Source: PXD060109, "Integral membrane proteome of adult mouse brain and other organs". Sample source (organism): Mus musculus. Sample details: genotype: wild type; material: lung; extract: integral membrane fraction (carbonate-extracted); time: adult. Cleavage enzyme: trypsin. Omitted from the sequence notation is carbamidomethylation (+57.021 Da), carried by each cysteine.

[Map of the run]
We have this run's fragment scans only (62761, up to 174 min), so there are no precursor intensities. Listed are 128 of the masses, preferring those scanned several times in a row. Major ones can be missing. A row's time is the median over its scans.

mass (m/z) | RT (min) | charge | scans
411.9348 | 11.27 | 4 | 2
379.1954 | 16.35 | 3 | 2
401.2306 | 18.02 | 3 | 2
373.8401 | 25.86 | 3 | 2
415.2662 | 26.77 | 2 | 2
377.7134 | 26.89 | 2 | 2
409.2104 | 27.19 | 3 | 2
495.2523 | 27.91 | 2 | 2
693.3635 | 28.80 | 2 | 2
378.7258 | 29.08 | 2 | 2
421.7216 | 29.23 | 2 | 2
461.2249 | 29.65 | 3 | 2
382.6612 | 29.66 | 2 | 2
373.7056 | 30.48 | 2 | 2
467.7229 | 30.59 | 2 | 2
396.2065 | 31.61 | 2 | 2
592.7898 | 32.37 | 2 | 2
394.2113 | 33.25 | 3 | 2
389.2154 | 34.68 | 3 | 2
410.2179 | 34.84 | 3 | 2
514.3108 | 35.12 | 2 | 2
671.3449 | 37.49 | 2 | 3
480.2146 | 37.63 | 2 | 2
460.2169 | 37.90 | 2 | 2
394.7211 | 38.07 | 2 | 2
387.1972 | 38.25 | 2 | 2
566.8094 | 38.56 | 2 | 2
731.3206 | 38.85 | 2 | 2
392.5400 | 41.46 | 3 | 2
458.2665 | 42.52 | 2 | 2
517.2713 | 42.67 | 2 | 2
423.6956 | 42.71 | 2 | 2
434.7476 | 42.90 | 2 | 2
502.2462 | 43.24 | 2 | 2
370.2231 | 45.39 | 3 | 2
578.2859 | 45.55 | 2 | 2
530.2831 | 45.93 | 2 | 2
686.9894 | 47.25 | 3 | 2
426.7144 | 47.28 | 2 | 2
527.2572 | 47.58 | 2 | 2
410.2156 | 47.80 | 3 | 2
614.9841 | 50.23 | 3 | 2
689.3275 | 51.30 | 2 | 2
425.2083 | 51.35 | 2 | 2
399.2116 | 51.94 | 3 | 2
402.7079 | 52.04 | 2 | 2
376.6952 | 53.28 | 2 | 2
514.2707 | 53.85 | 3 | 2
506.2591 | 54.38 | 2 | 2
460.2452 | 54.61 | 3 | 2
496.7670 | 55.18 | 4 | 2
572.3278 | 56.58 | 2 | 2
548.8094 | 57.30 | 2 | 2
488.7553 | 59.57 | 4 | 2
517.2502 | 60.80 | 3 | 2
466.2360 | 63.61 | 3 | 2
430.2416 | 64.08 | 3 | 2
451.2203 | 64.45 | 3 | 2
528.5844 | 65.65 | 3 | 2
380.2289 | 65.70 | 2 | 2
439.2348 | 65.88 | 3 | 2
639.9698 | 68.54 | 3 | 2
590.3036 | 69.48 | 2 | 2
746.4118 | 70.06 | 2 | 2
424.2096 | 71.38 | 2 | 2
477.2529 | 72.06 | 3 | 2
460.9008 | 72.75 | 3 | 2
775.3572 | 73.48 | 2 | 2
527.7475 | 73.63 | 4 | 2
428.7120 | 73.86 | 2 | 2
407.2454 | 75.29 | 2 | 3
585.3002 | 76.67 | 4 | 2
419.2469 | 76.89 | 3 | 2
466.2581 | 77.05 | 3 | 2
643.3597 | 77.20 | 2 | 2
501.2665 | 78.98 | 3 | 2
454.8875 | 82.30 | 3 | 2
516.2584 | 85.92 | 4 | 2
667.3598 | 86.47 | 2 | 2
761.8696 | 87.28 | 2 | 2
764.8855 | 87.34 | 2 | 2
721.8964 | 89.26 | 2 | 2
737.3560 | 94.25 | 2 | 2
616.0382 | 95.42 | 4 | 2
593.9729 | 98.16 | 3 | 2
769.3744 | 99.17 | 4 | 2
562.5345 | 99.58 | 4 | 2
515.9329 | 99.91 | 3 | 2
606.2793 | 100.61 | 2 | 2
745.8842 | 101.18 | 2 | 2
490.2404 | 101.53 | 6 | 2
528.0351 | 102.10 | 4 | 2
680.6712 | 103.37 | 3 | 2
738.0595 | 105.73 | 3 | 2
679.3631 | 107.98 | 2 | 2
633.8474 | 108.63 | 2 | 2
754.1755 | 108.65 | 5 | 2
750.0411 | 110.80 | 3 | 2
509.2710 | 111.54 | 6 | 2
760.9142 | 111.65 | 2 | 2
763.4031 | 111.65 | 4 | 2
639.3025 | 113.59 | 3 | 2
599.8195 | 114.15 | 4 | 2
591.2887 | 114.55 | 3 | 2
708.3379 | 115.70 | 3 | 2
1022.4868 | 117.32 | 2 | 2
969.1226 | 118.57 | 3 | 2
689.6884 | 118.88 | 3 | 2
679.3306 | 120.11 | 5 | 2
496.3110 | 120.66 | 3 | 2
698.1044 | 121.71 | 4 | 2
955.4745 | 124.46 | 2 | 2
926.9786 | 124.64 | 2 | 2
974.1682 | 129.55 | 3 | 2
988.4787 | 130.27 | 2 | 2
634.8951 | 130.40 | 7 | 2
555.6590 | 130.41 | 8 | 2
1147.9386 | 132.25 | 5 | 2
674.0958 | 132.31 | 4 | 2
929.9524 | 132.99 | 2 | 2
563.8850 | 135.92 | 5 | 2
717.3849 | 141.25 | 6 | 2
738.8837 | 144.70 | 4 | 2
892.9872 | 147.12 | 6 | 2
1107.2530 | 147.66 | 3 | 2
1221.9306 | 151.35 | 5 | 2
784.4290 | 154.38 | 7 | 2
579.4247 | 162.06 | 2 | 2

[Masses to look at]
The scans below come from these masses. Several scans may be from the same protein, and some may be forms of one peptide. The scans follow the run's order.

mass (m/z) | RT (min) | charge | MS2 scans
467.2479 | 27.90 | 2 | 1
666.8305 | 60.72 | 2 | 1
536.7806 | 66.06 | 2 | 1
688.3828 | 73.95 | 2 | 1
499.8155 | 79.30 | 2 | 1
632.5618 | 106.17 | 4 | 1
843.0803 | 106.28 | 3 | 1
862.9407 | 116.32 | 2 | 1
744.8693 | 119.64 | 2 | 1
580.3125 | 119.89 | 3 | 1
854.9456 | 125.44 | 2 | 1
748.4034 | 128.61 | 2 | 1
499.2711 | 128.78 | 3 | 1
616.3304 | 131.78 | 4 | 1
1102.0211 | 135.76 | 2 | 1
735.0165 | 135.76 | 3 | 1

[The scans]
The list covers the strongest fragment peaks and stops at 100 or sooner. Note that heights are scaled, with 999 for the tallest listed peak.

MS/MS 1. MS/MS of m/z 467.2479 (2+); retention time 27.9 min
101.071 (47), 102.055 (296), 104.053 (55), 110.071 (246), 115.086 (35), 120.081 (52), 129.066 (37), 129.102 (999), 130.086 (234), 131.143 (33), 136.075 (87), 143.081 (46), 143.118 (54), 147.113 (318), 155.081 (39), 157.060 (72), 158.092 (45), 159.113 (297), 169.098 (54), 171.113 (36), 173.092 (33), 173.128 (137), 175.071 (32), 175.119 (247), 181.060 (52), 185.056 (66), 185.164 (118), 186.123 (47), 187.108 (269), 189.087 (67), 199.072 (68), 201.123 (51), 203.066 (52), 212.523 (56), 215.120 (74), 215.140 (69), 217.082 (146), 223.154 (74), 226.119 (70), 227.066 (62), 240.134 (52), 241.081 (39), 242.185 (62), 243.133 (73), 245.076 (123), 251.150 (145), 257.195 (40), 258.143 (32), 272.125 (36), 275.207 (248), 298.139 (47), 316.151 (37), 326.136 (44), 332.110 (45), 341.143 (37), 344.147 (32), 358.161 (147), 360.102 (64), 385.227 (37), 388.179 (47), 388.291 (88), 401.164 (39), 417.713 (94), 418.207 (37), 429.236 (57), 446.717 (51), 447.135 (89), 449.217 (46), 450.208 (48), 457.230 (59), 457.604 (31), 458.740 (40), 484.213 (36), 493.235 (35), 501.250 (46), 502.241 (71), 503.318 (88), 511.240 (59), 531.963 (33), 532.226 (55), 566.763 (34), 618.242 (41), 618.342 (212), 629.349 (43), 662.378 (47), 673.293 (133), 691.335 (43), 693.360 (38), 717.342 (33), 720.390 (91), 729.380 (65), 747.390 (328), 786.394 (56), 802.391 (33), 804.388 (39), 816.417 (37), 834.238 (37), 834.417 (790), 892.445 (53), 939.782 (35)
Peptide call: VSEDDLKK
Confidence: firm
Runners-up: none
What each peak is:
y1-H2O 129.102
y7 834.417
y6 747.390
y1 147.113
a2 159.113
imm E 102.055
b2 187.108
y2 275.207
y1-NH3 130.086
y5 618.342
y7^2 417.713
internal-SEDD 447.135
y4 503.318
y3 388.291
y6-H2O 729.380
internal-EDD 360.102
b2-H2O 169.098
b3-H2O 298.139
internal-SED 332.110
y2-H2O 257.195
b3 316.151
internal-DDL 344.147

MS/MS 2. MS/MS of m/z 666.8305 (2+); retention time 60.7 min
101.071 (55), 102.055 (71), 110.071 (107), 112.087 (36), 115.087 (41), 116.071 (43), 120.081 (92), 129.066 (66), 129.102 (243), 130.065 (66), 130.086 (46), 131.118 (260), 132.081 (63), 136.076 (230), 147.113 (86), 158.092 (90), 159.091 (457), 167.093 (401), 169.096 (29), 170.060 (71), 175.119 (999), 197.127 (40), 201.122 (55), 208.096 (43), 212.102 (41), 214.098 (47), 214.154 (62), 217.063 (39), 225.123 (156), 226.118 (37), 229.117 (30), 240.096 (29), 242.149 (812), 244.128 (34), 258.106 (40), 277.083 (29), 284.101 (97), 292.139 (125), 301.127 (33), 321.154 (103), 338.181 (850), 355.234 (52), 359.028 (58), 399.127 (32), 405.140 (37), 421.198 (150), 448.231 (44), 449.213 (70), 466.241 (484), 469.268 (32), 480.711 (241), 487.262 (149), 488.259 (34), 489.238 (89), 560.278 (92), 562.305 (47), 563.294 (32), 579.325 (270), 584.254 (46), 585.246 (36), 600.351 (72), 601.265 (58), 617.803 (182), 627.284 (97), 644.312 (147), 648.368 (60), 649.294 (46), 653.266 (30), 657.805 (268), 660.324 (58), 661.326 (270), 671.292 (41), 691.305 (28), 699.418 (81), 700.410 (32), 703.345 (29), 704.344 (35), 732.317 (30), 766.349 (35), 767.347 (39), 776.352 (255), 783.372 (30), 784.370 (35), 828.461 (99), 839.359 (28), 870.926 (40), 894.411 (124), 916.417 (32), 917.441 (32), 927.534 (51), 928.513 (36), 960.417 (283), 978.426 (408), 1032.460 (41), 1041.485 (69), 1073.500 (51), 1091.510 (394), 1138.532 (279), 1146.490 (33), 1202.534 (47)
Peptide call: no confident match

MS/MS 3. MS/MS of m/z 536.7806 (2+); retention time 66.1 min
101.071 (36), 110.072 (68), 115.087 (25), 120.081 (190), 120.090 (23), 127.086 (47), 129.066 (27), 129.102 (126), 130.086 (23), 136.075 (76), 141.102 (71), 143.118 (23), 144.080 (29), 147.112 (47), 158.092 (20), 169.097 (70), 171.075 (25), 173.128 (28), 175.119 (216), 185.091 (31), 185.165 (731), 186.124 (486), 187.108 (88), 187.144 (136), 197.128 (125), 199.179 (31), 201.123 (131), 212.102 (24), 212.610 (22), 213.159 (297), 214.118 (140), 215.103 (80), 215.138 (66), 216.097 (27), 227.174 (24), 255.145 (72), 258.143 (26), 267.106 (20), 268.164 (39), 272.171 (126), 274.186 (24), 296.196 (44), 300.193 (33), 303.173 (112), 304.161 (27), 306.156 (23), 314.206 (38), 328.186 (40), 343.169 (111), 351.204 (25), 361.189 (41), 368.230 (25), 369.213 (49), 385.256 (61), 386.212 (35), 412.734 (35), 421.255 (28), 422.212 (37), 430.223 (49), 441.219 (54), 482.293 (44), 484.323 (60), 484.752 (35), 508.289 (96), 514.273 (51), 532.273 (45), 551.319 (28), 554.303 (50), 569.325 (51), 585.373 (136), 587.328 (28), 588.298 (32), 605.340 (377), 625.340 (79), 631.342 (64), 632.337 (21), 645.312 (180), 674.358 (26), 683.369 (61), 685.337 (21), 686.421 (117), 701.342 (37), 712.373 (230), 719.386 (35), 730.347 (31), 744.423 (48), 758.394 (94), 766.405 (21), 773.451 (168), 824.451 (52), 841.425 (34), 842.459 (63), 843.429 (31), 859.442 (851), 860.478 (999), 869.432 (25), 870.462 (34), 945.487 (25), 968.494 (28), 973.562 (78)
Peptide call: NVFSALHER
Confidence: firm
Runners-up: none
What each peak is:
y7 859.442
a2 186.124
y6 712.373
y1 175.119
imm F 120.081
b2 214.118
y5 625.340
imm H 110.072
y3 441.219
y4 554.303
y7^2 430.223
b3 361.189
y7-H2O 841.425
y2 304.161
b6 632.337
y1-NH3 158.092
Likely co-fragmented peptide: VLSSTTVLPR (2+, m/z 536.82): b2 213.159, y2 272.171, b3 300.193, y3 385.256, y4 484.323, y5 585.373, y6 686.421, y7 773.451, y8 860.478, y9 973.562

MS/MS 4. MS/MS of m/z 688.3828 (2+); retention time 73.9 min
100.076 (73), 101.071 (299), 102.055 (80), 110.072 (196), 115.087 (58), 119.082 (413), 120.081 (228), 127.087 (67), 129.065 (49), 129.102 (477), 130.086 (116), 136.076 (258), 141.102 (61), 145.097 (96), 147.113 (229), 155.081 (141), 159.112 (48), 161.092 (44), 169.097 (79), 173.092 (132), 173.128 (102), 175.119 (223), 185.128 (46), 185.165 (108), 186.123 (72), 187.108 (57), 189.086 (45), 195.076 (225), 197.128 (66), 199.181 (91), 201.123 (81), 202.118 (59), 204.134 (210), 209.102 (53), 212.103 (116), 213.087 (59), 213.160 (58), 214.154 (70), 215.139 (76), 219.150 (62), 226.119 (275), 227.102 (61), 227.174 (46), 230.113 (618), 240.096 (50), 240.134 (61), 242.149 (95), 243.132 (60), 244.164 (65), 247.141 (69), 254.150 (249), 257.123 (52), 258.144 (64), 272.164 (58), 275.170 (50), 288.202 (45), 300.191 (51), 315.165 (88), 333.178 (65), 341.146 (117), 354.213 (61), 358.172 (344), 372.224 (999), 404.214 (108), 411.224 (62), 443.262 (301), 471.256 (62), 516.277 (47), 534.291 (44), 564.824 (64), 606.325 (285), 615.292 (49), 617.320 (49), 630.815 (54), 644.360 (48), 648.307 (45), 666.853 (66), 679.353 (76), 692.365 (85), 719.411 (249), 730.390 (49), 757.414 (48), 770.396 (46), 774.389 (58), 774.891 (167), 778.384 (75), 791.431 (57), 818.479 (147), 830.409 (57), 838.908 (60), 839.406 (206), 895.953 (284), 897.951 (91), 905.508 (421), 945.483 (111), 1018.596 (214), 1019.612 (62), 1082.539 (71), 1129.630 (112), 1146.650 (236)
Peptide call: TQQLSVIYAPQK
Confidence: firm
Runners-up: none
What each peak is:
y3 372.224
b2 230.113
y1-H2O 129.102
y8 905.508
b3 358.172
y4 443.262
imm Q 101.071
y5 606.325
imm Y 136.076
y6 719.411
y10 1146.650
y1 147.113
y9 1018.596
y7 818.479
b3-NH3 341.146
y1-NH3 130.086
b2-H2O 212.103
y10-NH3 1129.630
y2-NH3 258.144
y10-H2O^2 564.824
b4 471.256
y3-H2O 354.213
b2-NH3 213.087
a2 202.118
internal-LSV 300.191
y2 275.170

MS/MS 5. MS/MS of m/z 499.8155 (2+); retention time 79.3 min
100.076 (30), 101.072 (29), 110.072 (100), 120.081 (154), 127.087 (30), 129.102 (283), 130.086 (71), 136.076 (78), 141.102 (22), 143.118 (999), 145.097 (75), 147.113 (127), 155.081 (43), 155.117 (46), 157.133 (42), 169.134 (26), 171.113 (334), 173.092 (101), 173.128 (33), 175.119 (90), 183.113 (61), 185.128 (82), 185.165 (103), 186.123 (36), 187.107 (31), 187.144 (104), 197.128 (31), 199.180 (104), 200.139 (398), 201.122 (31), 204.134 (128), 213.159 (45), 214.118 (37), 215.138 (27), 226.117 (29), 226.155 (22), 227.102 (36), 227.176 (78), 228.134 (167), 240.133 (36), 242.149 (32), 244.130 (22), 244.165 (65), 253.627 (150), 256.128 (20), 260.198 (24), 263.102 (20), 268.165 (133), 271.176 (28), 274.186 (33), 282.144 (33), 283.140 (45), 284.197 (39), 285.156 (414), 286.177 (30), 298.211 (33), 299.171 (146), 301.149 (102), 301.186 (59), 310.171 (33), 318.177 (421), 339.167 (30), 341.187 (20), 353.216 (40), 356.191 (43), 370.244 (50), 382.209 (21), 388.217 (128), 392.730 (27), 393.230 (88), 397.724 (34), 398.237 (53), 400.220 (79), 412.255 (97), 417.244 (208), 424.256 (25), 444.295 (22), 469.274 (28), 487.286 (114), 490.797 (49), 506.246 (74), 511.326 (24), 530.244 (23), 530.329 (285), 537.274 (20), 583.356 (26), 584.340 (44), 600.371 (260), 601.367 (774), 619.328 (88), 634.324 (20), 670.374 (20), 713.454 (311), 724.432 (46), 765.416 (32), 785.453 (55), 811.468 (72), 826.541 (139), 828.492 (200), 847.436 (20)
Peptide call: ATILLVSGPK
Confidence: firm
Runners-up: none
What each peak is:
y7 713.454
y1-H2O 129.102
y6 600.371
y8 826.541
b3-H2O 268.165
y4 388.217
y1 147.113
y5 487.286
b2 173.092
a2 145.097
y1-NH3 130.086
y2 244.165
y3 301.186
b2-H2O 155.081
b3 286.177
y5-H2O 469.274
y2-H2O 226.155
Likely co-fragmented peptide: GINIALVNGK (2+, m/z 499.80): b2 171.113, y2 204.134, b3 285.156, y3 318.177, b4 398.237, y4 417.244, y5 530.329, y6 601.367, y8 828.492

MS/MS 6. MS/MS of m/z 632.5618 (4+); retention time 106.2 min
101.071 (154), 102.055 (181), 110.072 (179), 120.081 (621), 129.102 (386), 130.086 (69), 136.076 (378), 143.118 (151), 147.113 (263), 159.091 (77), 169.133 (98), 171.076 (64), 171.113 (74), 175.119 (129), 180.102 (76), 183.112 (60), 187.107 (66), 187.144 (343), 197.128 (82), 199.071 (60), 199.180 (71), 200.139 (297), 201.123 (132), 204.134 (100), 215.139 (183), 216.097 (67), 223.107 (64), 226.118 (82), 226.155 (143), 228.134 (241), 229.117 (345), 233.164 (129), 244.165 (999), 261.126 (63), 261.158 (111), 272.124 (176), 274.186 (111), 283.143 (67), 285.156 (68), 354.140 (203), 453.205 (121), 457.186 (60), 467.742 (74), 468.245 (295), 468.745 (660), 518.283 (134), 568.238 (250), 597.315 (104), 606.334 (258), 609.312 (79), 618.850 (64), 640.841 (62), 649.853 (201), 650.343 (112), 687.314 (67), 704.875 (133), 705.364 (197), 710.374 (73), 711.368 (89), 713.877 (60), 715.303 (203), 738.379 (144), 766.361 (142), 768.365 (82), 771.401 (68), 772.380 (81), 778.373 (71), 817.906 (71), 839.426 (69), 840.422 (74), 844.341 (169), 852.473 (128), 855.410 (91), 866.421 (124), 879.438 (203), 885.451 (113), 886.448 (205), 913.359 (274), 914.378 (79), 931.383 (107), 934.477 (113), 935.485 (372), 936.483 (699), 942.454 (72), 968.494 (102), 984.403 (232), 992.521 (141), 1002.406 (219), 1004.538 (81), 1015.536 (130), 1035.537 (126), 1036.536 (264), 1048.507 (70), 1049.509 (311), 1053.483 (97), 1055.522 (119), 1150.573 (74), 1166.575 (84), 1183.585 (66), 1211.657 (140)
Peptide call: SEHVDFESAVQSPVYHTAWIPK
Confidence: firm
Runners-up: none
What each peak is:
y2 244.165
imm F 120.081
y1-H2O 129.102
imm Y 136.076
b8-H2O 913.359
y1 147.113
y10^2 606.334
b5 568.238
b9-H2O 984.403
b9 1002.406
b6 715.303
b3 354.140
y11^2 649.853
y12-NH3^2 705.364
imm E 102.055
imm H 110.072
b7 844.341
imm Q 101.071
y2-H2O 226.155
y10 1211.657
y12-H2O^2 704.875
y8 1015.536
y7 852.473
b4 453.205
b8 931.383
imm W 159.091
y1-NH3 130.086
a6 687.314
y11-H2O^2 640.841
b2-H2O 199.071
y12^2 713.877
b8-H2O^2 457.186

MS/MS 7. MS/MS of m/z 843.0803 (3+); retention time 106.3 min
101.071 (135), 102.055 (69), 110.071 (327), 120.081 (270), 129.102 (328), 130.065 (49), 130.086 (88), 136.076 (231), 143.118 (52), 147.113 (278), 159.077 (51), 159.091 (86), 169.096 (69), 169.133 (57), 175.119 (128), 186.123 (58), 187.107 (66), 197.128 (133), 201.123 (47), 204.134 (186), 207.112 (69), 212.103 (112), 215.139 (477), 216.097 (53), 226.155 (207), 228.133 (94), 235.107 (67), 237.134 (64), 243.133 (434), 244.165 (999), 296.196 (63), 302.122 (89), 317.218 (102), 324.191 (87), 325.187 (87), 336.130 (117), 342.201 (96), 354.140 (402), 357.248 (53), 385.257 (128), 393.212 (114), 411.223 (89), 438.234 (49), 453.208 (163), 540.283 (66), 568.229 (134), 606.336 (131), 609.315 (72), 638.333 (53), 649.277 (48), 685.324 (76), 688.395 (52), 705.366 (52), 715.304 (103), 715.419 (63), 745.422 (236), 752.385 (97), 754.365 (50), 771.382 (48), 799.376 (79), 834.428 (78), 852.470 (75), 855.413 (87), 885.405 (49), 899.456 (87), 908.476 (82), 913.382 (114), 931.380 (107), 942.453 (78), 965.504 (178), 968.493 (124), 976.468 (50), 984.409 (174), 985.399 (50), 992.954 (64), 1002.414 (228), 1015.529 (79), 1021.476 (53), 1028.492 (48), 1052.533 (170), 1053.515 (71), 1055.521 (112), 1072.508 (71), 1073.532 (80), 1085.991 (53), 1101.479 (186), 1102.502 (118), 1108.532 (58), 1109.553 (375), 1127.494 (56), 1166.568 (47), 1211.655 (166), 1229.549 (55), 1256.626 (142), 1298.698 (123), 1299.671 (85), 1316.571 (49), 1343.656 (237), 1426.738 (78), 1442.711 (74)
Same neutral mass as scan 6, at another charge and at about the same time. The peaks in common include scan 6's b8, b9, y1, y2, y7, y8, y10 and y10^2.
Peptide call: SEHVDFESAVQSPVYHTAWIPK
Confidence: firm
Runners-up: none
What each peak is:
y2 244.165
b3 354.140
y1-H2O 129.102
imm H 110.071
y1 147.113
imm F 120.081
imm Y 136.076
b9 1002.414
y2-H2O 226.155
b10 1101.479
b9-H2O 984.409
y10 1211.655
b4 453.208
imm Q 101.071
b5 568.229
internal-PV 197.128
y10^2 606.336
y11 1298.698
b3-H2O 336.130
b8 931.380
b6 715.304
internal-VQ 228.133
y1-NH3 130.086
imm W 159.091
y8 1015.529
y12 1426.738
y7 852.470
imm E 102.055
internal-HV 237.134
b18^2 992.954
y6 715.419
internal-PV-CO 169.133
b11 1229.549
y3 357.248
internal-QS 216.097
b19^2 1085.991
y12-NH3^2 705.366
internal-SA 159.077
b12 1316.571

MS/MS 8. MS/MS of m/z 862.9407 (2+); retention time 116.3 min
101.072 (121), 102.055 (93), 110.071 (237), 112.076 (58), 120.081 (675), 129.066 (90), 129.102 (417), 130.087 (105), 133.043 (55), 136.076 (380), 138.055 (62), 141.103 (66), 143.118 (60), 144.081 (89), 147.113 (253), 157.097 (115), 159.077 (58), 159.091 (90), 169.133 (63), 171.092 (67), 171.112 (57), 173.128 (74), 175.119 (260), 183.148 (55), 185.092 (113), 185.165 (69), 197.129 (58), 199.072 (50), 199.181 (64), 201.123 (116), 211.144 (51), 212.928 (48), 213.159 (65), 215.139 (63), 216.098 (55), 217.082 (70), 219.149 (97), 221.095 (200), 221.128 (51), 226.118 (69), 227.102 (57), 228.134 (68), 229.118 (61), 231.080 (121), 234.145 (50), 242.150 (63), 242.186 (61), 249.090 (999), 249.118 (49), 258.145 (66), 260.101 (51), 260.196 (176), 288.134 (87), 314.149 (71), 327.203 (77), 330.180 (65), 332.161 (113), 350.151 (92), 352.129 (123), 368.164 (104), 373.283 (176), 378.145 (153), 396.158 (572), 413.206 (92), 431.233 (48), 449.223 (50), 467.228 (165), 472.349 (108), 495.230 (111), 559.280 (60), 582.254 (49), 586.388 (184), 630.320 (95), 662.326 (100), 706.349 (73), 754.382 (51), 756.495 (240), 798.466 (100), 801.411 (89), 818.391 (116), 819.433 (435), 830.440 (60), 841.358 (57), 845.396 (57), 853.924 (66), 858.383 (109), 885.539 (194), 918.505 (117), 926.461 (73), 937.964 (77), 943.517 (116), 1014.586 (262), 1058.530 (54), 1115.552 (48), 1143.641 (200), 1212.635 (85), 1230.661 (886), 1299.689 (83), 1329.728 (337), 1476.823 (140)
Peptide call: M(ox)TFVSEEEGINVLLK
Confidence: firm
Runners-up: none
What each peak is:
b2 249.090
y11 1230.661
imm F 120.081
b3 396.158
y1-H2O 129.102
y12 1329.728
y9 1014.586
y1 147.113
y7 756.495
y10 1143.641
a2 221.095
y8 885.539
y5 586.388
y3 373.283
y2 260.196
b3-H2O 378.145
y13 1476.823
b2-H2O 231.080
b3-CH4SO 332.161
b2-CH4SO 185.092
b4 495.230
y4 472.349
y1-NH3 130.087
a3 368.164
imm E 102.055
y11-H2O 1212.635
internal-INV 327.203
internal-SE 217.082
internal-VL-CO 185.165
internal-IN 228.134
prec-H2O^2 853.924
internal-VL 213.159
y2-H2O 242.186
internal-GI-CO 143.118
internal-GI 171.112
internal-SE-H2O 199.072
b5 582.254

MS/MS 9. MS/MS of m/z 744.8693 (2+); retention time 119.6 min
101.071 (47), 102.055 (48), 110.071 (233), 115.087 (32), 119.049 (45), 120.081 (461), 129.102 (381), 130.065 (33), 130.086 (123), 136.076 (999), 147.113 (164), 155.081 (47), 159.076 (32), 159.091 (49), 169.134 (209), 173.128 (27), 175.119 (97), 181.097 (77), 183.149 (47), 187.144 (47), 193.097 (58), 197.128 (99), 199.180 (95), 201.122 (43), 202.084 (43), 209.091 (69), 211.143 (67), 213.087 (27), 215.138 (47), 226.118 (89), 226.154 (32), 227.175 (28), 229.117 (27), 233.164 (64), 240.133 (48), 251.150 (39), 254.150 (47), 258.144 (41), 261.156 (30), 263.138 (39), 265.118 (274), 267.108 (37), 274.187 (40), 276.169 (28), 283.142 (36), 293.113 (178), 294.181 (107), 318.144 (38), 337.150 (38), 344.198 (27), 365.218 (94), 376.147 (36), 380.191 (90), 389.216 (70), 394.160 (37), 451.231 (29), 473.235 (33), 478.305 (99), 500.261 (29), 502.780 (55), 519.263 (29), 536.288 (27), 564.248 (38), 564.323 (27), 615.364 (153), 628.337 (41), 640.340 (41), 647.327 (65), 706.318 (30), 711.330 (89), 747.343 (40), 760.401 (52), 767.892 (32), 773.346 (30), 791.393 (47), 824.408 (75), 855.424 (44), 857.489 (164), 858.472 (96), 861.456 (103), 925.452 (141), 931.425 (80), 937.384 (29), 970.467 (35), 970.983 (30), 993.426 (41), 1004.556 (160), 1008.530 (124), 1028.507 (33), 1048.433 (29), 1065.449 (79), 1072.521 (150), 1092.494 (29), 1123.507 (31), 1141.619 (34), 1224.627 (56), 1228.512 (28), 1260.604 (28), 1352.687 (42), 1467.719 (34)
Peptide call: YGPVFTIFAM(ox)GNR
Confidence: firm
Runners-up: none
What each peak is:
imm Y 136.076
imm F 120.081
y9 1072.521
y8 925.452
y9-CH4SO 1008.530
y8-CH4SO 861.456
y1 175.119
y7 824.408
y6-CH4SO 647.327
a2 193.097
b7-H2O 760.401
internal-GPV 254.150
b3 318.144
internal-PVF 344.198

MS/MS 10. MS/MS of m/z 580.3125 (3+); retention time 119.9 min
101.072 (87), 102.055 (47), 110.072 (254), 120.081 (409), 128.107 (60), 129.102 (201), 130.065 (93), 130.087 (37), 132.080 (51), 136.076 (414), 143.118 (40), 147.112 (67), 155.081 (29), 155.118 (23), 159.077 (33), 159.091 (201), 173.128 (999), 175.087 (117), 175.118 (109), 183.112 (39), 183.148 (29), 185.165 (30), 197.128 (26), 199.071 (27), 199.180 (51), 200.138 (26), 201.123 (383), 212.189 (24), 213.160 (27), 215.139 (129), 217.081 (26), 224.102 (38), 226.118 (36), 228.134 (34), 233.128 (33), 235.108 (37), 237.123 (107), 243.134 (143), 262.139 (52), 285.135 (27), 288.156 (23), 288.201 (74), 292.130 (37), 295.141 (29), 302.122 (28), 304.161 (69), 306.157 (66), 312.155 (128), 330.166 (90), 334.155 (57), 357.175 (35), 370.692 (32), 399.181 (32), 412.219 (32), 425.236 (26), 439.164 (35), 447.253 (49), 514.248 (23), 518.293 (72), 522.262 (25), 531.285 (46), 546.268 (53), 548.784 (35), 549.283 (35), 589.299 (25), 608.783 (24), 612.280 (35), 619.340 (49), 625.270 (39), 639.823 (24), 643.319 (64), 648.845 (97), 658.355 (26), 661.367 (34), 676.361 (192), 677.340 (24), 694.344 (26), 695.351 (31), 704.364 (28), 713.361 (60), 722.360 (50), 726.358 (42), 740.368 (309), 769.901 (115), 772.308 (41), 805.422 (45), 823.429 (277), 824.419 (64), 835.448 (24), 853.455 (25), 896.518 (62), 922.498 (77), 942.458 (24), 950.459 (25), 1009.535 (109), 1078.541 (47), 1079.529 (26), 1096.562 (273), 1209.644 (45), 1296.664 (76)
Peptide call: TVLESISSVFGTAGKDK
Confidence: firm
Runners-up: none
What each peak is:
a2 173.128
imm F 120.081
b2 201.123
y8 823.429
y11 1096.562
y1-H2O 129.102
y7 676.361
internal-LE 243.134
internal-LE-CO 215.139
internal-LES-H2O 312.155
y15^2 769.901
y10 1009.535
y13^2 648.845
internal-LES 330.166
y9 922.498
y13 1296.664
y5 518.293
y1 147.112
y14^2 713.361
y2 262.139
y6 619.340
y4 447.253
imm E 102.055
y11-H2O 1078.541
y12 1209.644
y8-H2O 805.422
b2-H2O 183.112
y1-NH3 130.087
y11^2 548.784
y11^2 13C 549.283
internal-GT 159.077
y8^2 412.219
internal-VL-CO 185.165
y14-H2O^2 704.364
internal-ES-H2O 199.071
internal-VL 213.160
y11-NH3 1079.529
b4-H2O 425.236
y7-H2O 658.355
internal-ES 217.081
internal-SIS 288.156

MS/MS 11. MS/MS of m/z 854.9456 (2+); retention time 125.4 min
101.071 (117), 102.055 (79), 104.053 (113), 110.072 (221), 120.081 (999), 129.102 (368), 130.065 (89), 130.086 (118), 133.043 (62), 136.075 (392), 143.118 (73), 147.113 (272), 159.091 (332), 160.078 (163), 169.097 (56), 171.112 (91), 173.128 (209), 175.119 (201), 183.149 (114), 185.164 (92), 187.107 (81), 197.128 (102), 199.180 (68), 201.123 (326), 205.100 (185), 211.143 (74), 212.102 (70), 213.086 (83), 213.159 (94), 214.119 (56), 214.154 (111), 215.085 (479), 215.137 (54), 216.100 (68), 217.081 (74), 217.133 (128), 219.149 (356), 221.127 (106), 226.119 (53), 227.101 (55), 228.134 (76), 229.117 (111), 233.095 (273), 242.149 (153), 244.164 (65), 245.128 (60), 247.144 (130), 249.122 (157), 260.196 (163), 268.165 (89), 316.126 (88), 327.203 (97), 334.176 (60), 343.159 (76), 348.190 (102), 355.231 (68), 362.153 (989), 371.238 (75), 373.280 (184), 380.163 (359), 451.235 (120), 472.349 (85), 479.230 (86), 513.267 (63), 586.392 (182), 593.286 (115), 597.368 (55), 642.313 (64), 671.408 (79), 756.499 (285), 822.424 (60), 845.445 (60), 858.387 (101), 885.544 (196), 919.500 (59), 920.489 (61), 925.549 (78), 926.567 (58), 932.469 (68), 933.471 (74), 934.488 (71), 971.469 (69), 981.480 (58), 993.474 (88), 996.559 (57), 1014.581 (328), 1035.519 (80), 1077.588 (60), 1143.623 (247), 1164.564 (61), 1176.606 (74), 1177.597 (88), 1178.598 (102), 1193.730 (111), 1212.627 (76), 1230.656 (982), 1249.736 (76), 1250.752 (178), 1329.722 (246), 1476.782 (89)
Compared with scan 8, the neutral mass is about 15.99 Da lighter. The peaks in common include scan 8's y4, y5, y7, y8, y9, y10, y11 and y12. Shifted by that mass: that scan's b2 to 233.095, b3 to 380.163, b4 to 479.230.
Peptide call: MTFVSEEEGINVLLK
Confidence: firm
Runners-up: none
What each peak is:
imm F 120.081
b3-H2O 362.153
y11 1230.656
b2-H2O 215.085
y1-H2O 129.102
b3 380.163
internal-FV-CO 219.149
y9 1014.581
y7 756.499
b2 233.095
y1 147.113
y10 1143.623
y12 1329.722
y8 885.544
a2 205.100
y3 373.280
y5 586.392
y2 260.196
internal-TF 249.122
internal-FV 247.144
a4 451.235
y1-NH3 130.086
imm M 104.053
internal-TF-CO 221.127
internal-TFV 348.190
internal-INV 327.203
internal-VL 213.159
internal-VL-CO 185.164
internal-GI 171.112
y13 1476.782
b4 479.230
y4 472.349
internal-VS 187.107
imm E 102.055
internal-IN 228.134
internal-SE 217.081
internal-GI-CO 143.118
internal-FVS 334.176
internal-VS-H2O 169.097
internal-NV 214.119

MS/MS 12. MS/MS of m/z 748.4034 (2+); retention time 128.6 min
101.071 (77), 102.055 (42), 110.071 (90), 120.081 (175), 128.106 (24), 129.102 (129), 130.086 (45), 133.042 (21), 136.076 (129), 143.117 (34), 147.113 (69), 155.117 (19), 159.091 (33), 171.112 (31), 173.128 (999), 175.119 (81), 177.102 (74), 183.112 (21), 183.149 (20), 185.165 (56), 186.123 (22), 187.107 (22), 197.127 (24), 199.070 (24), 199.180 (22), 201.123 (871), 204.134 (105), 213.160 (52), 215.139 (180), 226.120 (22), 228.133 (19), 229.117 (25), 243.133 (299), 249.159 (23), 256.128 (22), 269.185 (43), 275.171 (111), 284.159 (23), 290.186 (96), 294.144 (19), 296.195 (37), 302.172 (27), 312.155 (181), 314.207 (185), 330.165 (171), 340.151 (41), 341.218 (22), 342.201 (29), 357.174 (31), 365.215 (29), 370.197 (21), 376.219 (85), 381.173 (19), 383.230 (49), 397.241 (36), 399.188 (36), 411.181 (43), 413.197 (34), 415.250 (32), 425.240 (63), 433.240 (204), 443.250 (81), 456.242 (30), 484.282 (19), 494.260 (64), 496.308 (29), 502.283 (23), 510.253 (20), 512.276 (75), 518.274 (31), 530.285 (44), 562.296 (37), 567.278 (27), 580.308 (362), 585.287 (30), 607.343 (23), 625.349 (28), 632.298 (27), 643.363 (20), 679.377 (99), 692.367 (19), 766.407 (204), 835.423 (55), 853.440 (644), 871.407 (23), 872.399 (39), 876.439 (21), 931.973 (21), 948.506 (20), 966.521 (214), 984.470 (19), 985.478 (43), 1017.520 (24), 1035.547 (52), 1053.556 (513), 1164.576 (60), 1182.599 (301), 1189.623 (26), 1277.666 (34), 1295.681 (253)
Against scan 10, this peptide measures about 243.12 Da lighter. Recurring here: scan 10's b2 and y1. Moved by the same mass: scan 10's y4 to 204.134 (y2 here), y5 to 275.171 (y3 here), y6 to 376.219 (y4 here), y7 to 433.240 (y5 here), y8 to 580.308 (y6 here).
Peptide call: TVLESISSVFGTAGK
Confidence: firm
Runners-up: none
What each peak is:
a2 173.128
b2 201.123
y9 853.440
y11 1053.556
y6 580.308
y12 1182.599
internal-LE 243.133
y13 1295.681
y10 966.521
y5 433.240
y8 766.407
b3 314.207
internal-LES-H2O 312.155
internal-LE-CO 215.139
imm F 120.081
internal-LES 330.165
y1-H2O 129.102
y3 275.171
y2 204.134
y7 679.377
y4 376.219
b4 443.250
b5-H2O 512.276
y1 147.113
b4-H2O 425.240
internal-VL-CO 185.165
y9-H2O 835.423
internal-VL 213.160
y11-H2O 1035.547
y1-NH3 130.086
b5 530.285
imm E 102.055
y6-H2O 562.296
b3-H2O 296.195
y13-H2O 1277.666
y11-H2O^2 518.274
internal-VLE 342.201
b6-H2O 625.349
a5 502.283
y2-H2O 186.123
y2-NH3 187.107
b2-H2O 183.112
y10-H2O 948.506
b6 643.363

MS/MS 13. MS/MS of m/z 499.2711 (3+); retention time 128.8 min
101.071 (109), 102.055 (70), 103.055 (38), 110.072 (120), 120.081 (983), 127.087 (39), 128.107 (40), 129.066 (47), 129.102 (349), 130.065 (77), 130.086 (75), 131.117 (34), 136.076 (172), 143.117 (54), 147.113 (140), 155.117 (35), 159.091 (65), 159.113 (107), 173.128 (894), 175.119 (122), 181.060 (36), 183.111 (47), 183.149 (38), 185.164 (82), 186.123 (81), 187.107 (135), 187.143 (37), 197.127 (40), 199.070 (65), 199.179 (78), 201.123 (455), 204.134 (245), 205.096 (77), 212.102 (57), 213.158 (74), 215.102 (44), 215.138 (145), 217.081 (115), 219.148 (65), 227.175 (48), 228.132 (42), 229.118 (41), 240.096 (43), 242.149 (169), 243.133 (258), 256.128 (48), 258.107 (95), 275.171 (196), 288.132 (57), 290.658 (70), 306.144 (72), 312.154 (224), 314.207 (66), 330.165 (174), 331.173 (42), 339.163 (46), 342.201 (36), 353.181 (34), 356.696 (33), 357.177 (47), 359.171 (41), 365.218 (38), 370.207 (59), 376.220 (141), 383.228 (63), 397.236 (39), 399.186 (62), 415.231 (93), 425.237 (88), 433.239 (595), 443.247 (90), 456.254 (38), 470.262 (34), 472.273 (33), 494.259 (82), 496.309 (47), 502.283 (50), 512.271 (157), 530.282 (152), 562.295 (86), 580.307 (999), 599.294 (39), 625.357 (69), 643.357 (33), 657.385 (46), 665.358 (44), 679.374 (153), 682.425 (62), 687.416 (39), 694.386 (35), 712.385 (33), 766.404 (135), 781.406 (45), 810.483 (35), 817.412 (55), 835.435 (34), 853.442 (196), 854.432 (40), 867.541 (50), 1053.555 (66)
The same neutral mass as scan 12, at another charge and at about the same time. The peaks in common include that scan's y3, y4, y5, y6, y7, y8, y9 and y11.
Peptide call: TVLESISSVFGTAGK
Confidence: firm
Runners-up: none
What each peak is:
y6 580.307
imm F 120.081
a2 173.128
y5 433.239
b2 201.123
y1-H2O 129.102
internal-LE 243.133
y2 204.134
internal-LES-H2O 312.154
y9 853.442
y3 275.171
internal-LES 330.165
b5-H2O 512.271
y7 679.374
b5 530.282
internal-LE-CO 215.138
y4 376.220
y1 147.113
y2-NH3 187.107
y8 766.404
internal-ES 217.081
internal-AG-CO 101.071
y5-H2O 415.231
b4 443.247
b4-H2O 425.237
y6-H2O 562.295
internal-VL-CO 185.164
y2-H2O 186.123
internal-FG 205.096
y1-NH3 130.086
internal-VL 213.158
internal-FGT 306.144
y6^2 290.658
imm E 102.055
b6-H2O 625.357
b3 314.207
y11 1053.555
internal-ES-H2O 199.070
internal-FGT-H2O 288.132
a5 502.283
internal-AG 129.066
b2-H2O 183.111
internal-VLE 342.201
y9-H2O 835.435
b7-H2O 712.385

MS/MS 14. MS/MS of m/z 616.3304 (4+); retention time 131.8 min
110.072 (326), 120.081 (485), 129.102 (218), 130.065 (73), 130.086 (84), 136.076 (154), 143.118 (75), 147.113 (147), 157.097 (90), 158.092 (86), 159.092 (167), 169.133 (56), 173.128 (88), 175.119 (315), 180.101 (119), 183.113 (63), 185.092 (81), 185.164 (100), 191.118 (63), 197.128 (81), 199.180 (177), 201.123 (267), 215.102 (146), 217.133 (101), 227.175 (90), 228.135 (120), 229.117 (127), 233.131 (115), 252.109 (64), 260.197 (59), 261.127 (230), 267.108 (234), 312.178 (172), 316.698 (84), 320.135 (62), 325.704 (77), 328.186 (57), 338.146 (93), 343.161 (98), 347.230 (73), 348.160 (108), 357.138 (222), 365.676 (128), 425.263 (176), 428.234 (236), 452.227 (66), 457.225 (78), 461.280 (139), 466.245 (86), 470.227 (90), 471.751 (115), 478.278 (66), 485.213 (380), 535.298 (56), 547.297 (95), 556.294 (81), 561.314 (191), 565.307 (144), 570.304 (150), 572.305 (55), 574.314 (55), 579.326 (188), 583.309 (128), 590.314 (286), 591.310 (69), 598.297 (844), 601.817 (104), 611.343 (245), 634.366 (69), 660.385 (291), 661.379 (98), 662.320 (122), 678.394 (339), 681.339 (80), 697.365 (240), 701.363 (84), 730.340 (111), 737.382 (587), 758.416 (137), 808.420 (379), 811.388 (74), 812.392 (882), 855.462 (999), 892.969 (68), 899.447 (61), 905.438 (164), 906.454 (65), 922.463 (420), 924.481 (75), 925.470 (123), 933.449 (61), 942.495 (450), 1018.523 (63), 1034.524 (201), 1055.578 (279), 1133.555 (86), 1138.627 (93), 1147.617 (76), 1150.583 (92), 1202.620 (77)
Peptide call: ILNHTVPSGDLLM(ox)LSPFWLHR
Confidence: firm
Runners-up: none
What each peak is:
y6 855.462
imm F 120.081
y7 942.495
b6 678.394
imm H 110.072
y1 175.119
b6-H2O 660.385
y8 1055.578
y4 611.343
y6^2 428.234
internal-PSGD 357.138
b10 1034.524
b5-H2O 561.314
b5 579.326
a2 199.180
y3 425.263
y2 312.178
imm W 159.092
b11-H2O^2 565.307
y5 758.416
internal-PSGDLL 583.309
y7-NH3 925.470
y7^2 471.751
internal-M(ox)LS 348.160
y9^2 601.817
b2 227.175
internal-PSGDL 470.227
internal-LNHT 466.245
y1-NH3 158.092
y9 1202.620
b11 1147.617
y7-H2O 924.481
y15^2 892.969
internal-NHTV 452.227
b4 478.278
b11^2 574.314
Likely co-fragmented peptide: HEAFLVDLNAFENSIK (3+, m/z 616.32): y1 147.113, y2 260.197, b2 267.108, b3 338.146, y3 347.230, b4 485.213, y5 590.314, b5 598.297, b6 697.365, y6 737.382, y7 808.420, b7 812.392, y8 922.463

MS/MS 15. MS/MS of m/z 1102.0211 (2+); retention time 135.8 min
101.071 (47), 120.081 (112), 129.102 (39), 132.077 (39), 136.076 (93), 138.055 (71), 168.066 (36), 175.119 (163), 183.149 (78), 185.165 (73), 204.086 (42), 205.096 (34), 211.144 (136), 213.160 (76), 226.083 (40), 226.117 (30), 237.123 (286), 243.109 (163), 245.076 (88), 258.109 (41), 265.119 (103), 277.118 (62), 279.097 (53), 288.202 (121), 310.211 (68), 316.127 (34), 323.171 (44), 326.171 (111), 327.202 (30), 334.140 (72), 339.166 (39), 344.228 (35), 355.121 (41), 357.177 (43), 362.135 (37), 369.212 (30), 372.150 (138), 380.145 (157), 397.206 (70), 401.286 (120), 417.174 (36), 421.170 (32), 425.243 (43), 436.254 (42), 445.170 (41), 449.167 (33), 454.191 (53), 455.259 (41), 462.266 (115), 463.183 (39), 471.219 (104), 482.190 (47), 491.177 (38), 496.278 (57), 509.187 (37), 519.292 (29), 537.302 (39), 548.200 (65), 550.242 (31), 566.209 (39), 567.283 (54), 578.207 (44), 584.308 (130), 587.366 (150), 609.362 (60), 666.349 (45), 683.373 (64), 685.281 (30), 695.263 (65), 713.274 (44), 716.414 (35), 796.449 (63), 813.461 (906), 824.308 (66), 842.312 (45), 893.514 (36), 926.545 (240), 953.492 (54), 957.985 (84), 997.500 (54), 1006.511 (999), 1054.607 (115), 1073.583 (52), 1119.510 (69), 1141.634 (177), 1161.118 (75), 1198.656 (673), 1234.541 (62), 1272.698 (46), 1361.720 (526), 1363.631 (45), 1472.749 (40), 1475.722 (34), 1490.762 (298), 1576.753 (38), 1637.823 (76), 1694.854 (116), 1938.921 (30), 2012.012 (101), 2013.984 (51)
Peptide call: TYDEGFEYGSQLPEWLLR
Confidence: firm
Runners-up: none
What each peak is:
y6 813.461
y10 1198.656
y11 1361.720
y12 1490.762
a2 237.123
y7 926.545
y9 1141.634
y1 175.119
b3 380.145
y4 587.366
internal-LP 211.144
y2 288.202
y3 401.286
y14 1694.854
y8 1054.607
imm F 120.081
b2 265.119
imm Y 136.076
internal-DE 245.076
internal-LP-CO 183.149
y13 1637.823
internal-EGF 334.140
b7-H2O 824.308
b5-H2O 548.200
b6-H2O 695.263
internal-FE 277.118
internal-YD 279.097
imm Q 101.071
b7 842.312
b6 713.274
y12-H2O 1472.749
b5 566.209
internal-EGFE 463.183
b4-H2O 491.177
b4 509.187
b3-H2O 362.135
y5 716.414
internal-GF 205.096
internal-EW 316.127
internal-DEGF 449.167
a6 685.281
y16 1938.921
Likely co-fragmented peptide: LVNQEVLADPLVPPQLTIKDFYMTDSISR (3+, m/z 1101.58): b2 213.160, b3 327.202, b4 455.259, y4 462.266, b6 683.373, y9 1119.510, y10 1234.541, y12 1475.722, y17 2012.012

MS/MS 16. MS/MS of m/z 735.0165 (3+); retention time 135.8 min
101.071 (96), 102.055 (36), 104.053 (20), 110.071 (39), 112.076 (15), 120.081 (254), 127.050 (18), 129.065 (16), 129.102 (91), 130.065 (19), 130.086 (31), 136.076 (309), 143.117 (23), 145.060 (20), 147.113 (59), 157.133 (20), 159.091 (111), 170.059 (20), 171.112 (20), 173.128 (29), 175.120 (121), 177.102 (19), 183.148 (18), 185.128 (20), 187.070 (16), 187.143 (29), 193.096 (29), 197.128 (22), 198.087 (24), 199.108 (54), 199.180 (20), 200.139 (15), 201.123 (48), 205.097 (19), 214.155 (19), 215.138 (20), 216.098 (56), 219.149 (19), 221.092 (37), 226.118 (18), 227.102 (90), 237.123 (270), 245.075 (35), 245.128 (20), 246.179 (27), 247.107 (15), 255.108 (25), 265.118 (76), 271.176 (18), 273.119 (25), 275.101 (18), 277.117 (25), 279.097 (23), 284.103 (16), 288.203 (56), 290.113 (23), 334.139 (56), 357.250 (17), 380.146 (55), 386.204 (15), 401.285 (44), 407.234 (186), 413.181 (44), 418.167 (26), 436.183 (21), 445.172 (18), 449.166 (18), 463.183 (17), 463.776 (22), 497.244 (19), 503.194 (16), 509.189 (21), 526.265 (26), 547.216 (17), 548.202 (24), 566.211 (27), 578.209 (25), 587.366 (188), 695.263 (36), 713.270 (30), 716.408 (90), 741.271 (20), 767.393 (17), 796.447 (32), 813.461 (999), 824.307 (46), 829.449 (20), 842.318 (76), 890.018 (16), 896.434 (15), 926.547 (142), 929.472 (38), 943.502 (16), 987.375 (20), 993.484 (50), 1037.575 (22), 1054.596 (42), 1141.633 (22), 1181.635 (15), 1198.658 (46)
The same neutral mass as scan 15, at another charge and at about the same time. The peaks in common include that scan's y3, y4, y5, y6, y7, y8, y9 and y10.
Peptide call: TYDEGFEYGSQLPEWLLR
Confidence: firm
Runners-up: none
What each peak is:
y6 813.461
imm Y 136.076
a2 237.123
imm F 120.081
y4 587.366
y6^2 407.234
y7 926.547
y1 175.120
imm W 159.091
imm Q 101.071
y5 716.408
internal-PE 227.102
b7 842.318
b2 265.118
y2 288.203
internal-EGF 334.139
internal-SQ 216.098
b3 380.146
internal-PE-CO 199.108
b7-H2O 824.307
y10 1198.658
internal-PEW 413.181
y3 401.285
y8 1054.596
internal-YG 221.092
b6-H2O 695.263
imm E 102.055
internal-DE 245.075
b6 713.270
internal-YG-CO 193.096
b5 566.211
internal-LPEW 526.265
internal-GSQ 273.119
internal-FE 277.117
internal-GSQ-H2O 255.108
b5-H2O 548.202
internal-SQ-H2O 198.087
internal-YD 279.097
y8-NH3 1037.575
y7^2 463.776
y9 1141.633
b4 509.189
internal-YGSQ 436.183
b8-H2O 987.375
internal-GS 145.060
internal-GF-CO 177.102
internal-GF 205.097
y2-NH3 271.176
internal-GS-H2O 127.050
internal-DEGF 449.166
internal-EGFE 463.183
internal-EG 187.070
b2-H2O 247.107
y10-NH3 1181.635
internal-GSQL 386.204

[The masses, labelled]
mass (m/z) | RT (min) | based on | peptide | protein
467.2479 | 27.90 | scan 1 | VSEDDLKK | Cyp39a1
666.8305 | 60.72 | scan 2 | unassigned | -
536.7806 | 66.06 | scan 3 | NVFSALHER | Cyp39a1
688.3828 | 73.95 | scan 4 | TQQLSVIYAPQK | Siglec5
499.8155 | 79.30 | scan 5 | ATILLVSGPK | Siglec5
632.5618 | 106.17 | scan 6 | SEHVDFESAVQSPVYHTAWIPK | Cyp39a1
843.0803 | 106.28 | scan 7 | SEHVDFESAVQSPVYHTAWIPK | Cyp39a1
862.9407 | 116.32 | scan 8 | M(ox)TFVSEEEGINVLLK | Cyp39a1
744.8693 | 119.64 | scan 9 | YGPVFTIFAM(ox)GNR | Cyp39a1
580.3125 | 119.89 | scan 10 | TVLESISSVFGTAGKDK | Cyp39a1
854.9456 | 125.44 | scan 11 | MTFVSEEEGINVLLK | Cyp39a1
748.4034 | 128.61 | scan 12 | TVLESISSVFGTAGK | Cyp39a1
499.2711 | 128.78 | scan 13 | TVLESISSVFGTAGK | Cyp39a1
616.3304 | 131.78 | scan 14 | ILNHTVPSGDLLM(ox)LSPFWLHR | Cyp39a1
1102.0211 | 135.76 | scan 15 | TYDEGFEYGSQLPEWLLR | Cyp39a1
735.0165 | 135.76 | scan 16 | TYDEGFEYGSQLPEWLLR | Cyp39a1

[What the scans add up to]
- Scans 1, 3, 6, 7, 8, 9, 10, 11, 12, 13, 14, 15 and 16: 9 peptides of 24-hydroxycholesterol 7-alpha-hydroxylase (Cyp39a1, Q9JKJ9). These scans cover residues 63-121, 199-216, 299-315, 318-325 and 355-375 of its 470 residues.
- Scans 4 and 5: 2 peptides of Sialic acid-binding Ig-like lectin 5 (Siglec5, Q920G3). These scans cover residues 220-231 and 415-424 of its 569 residues.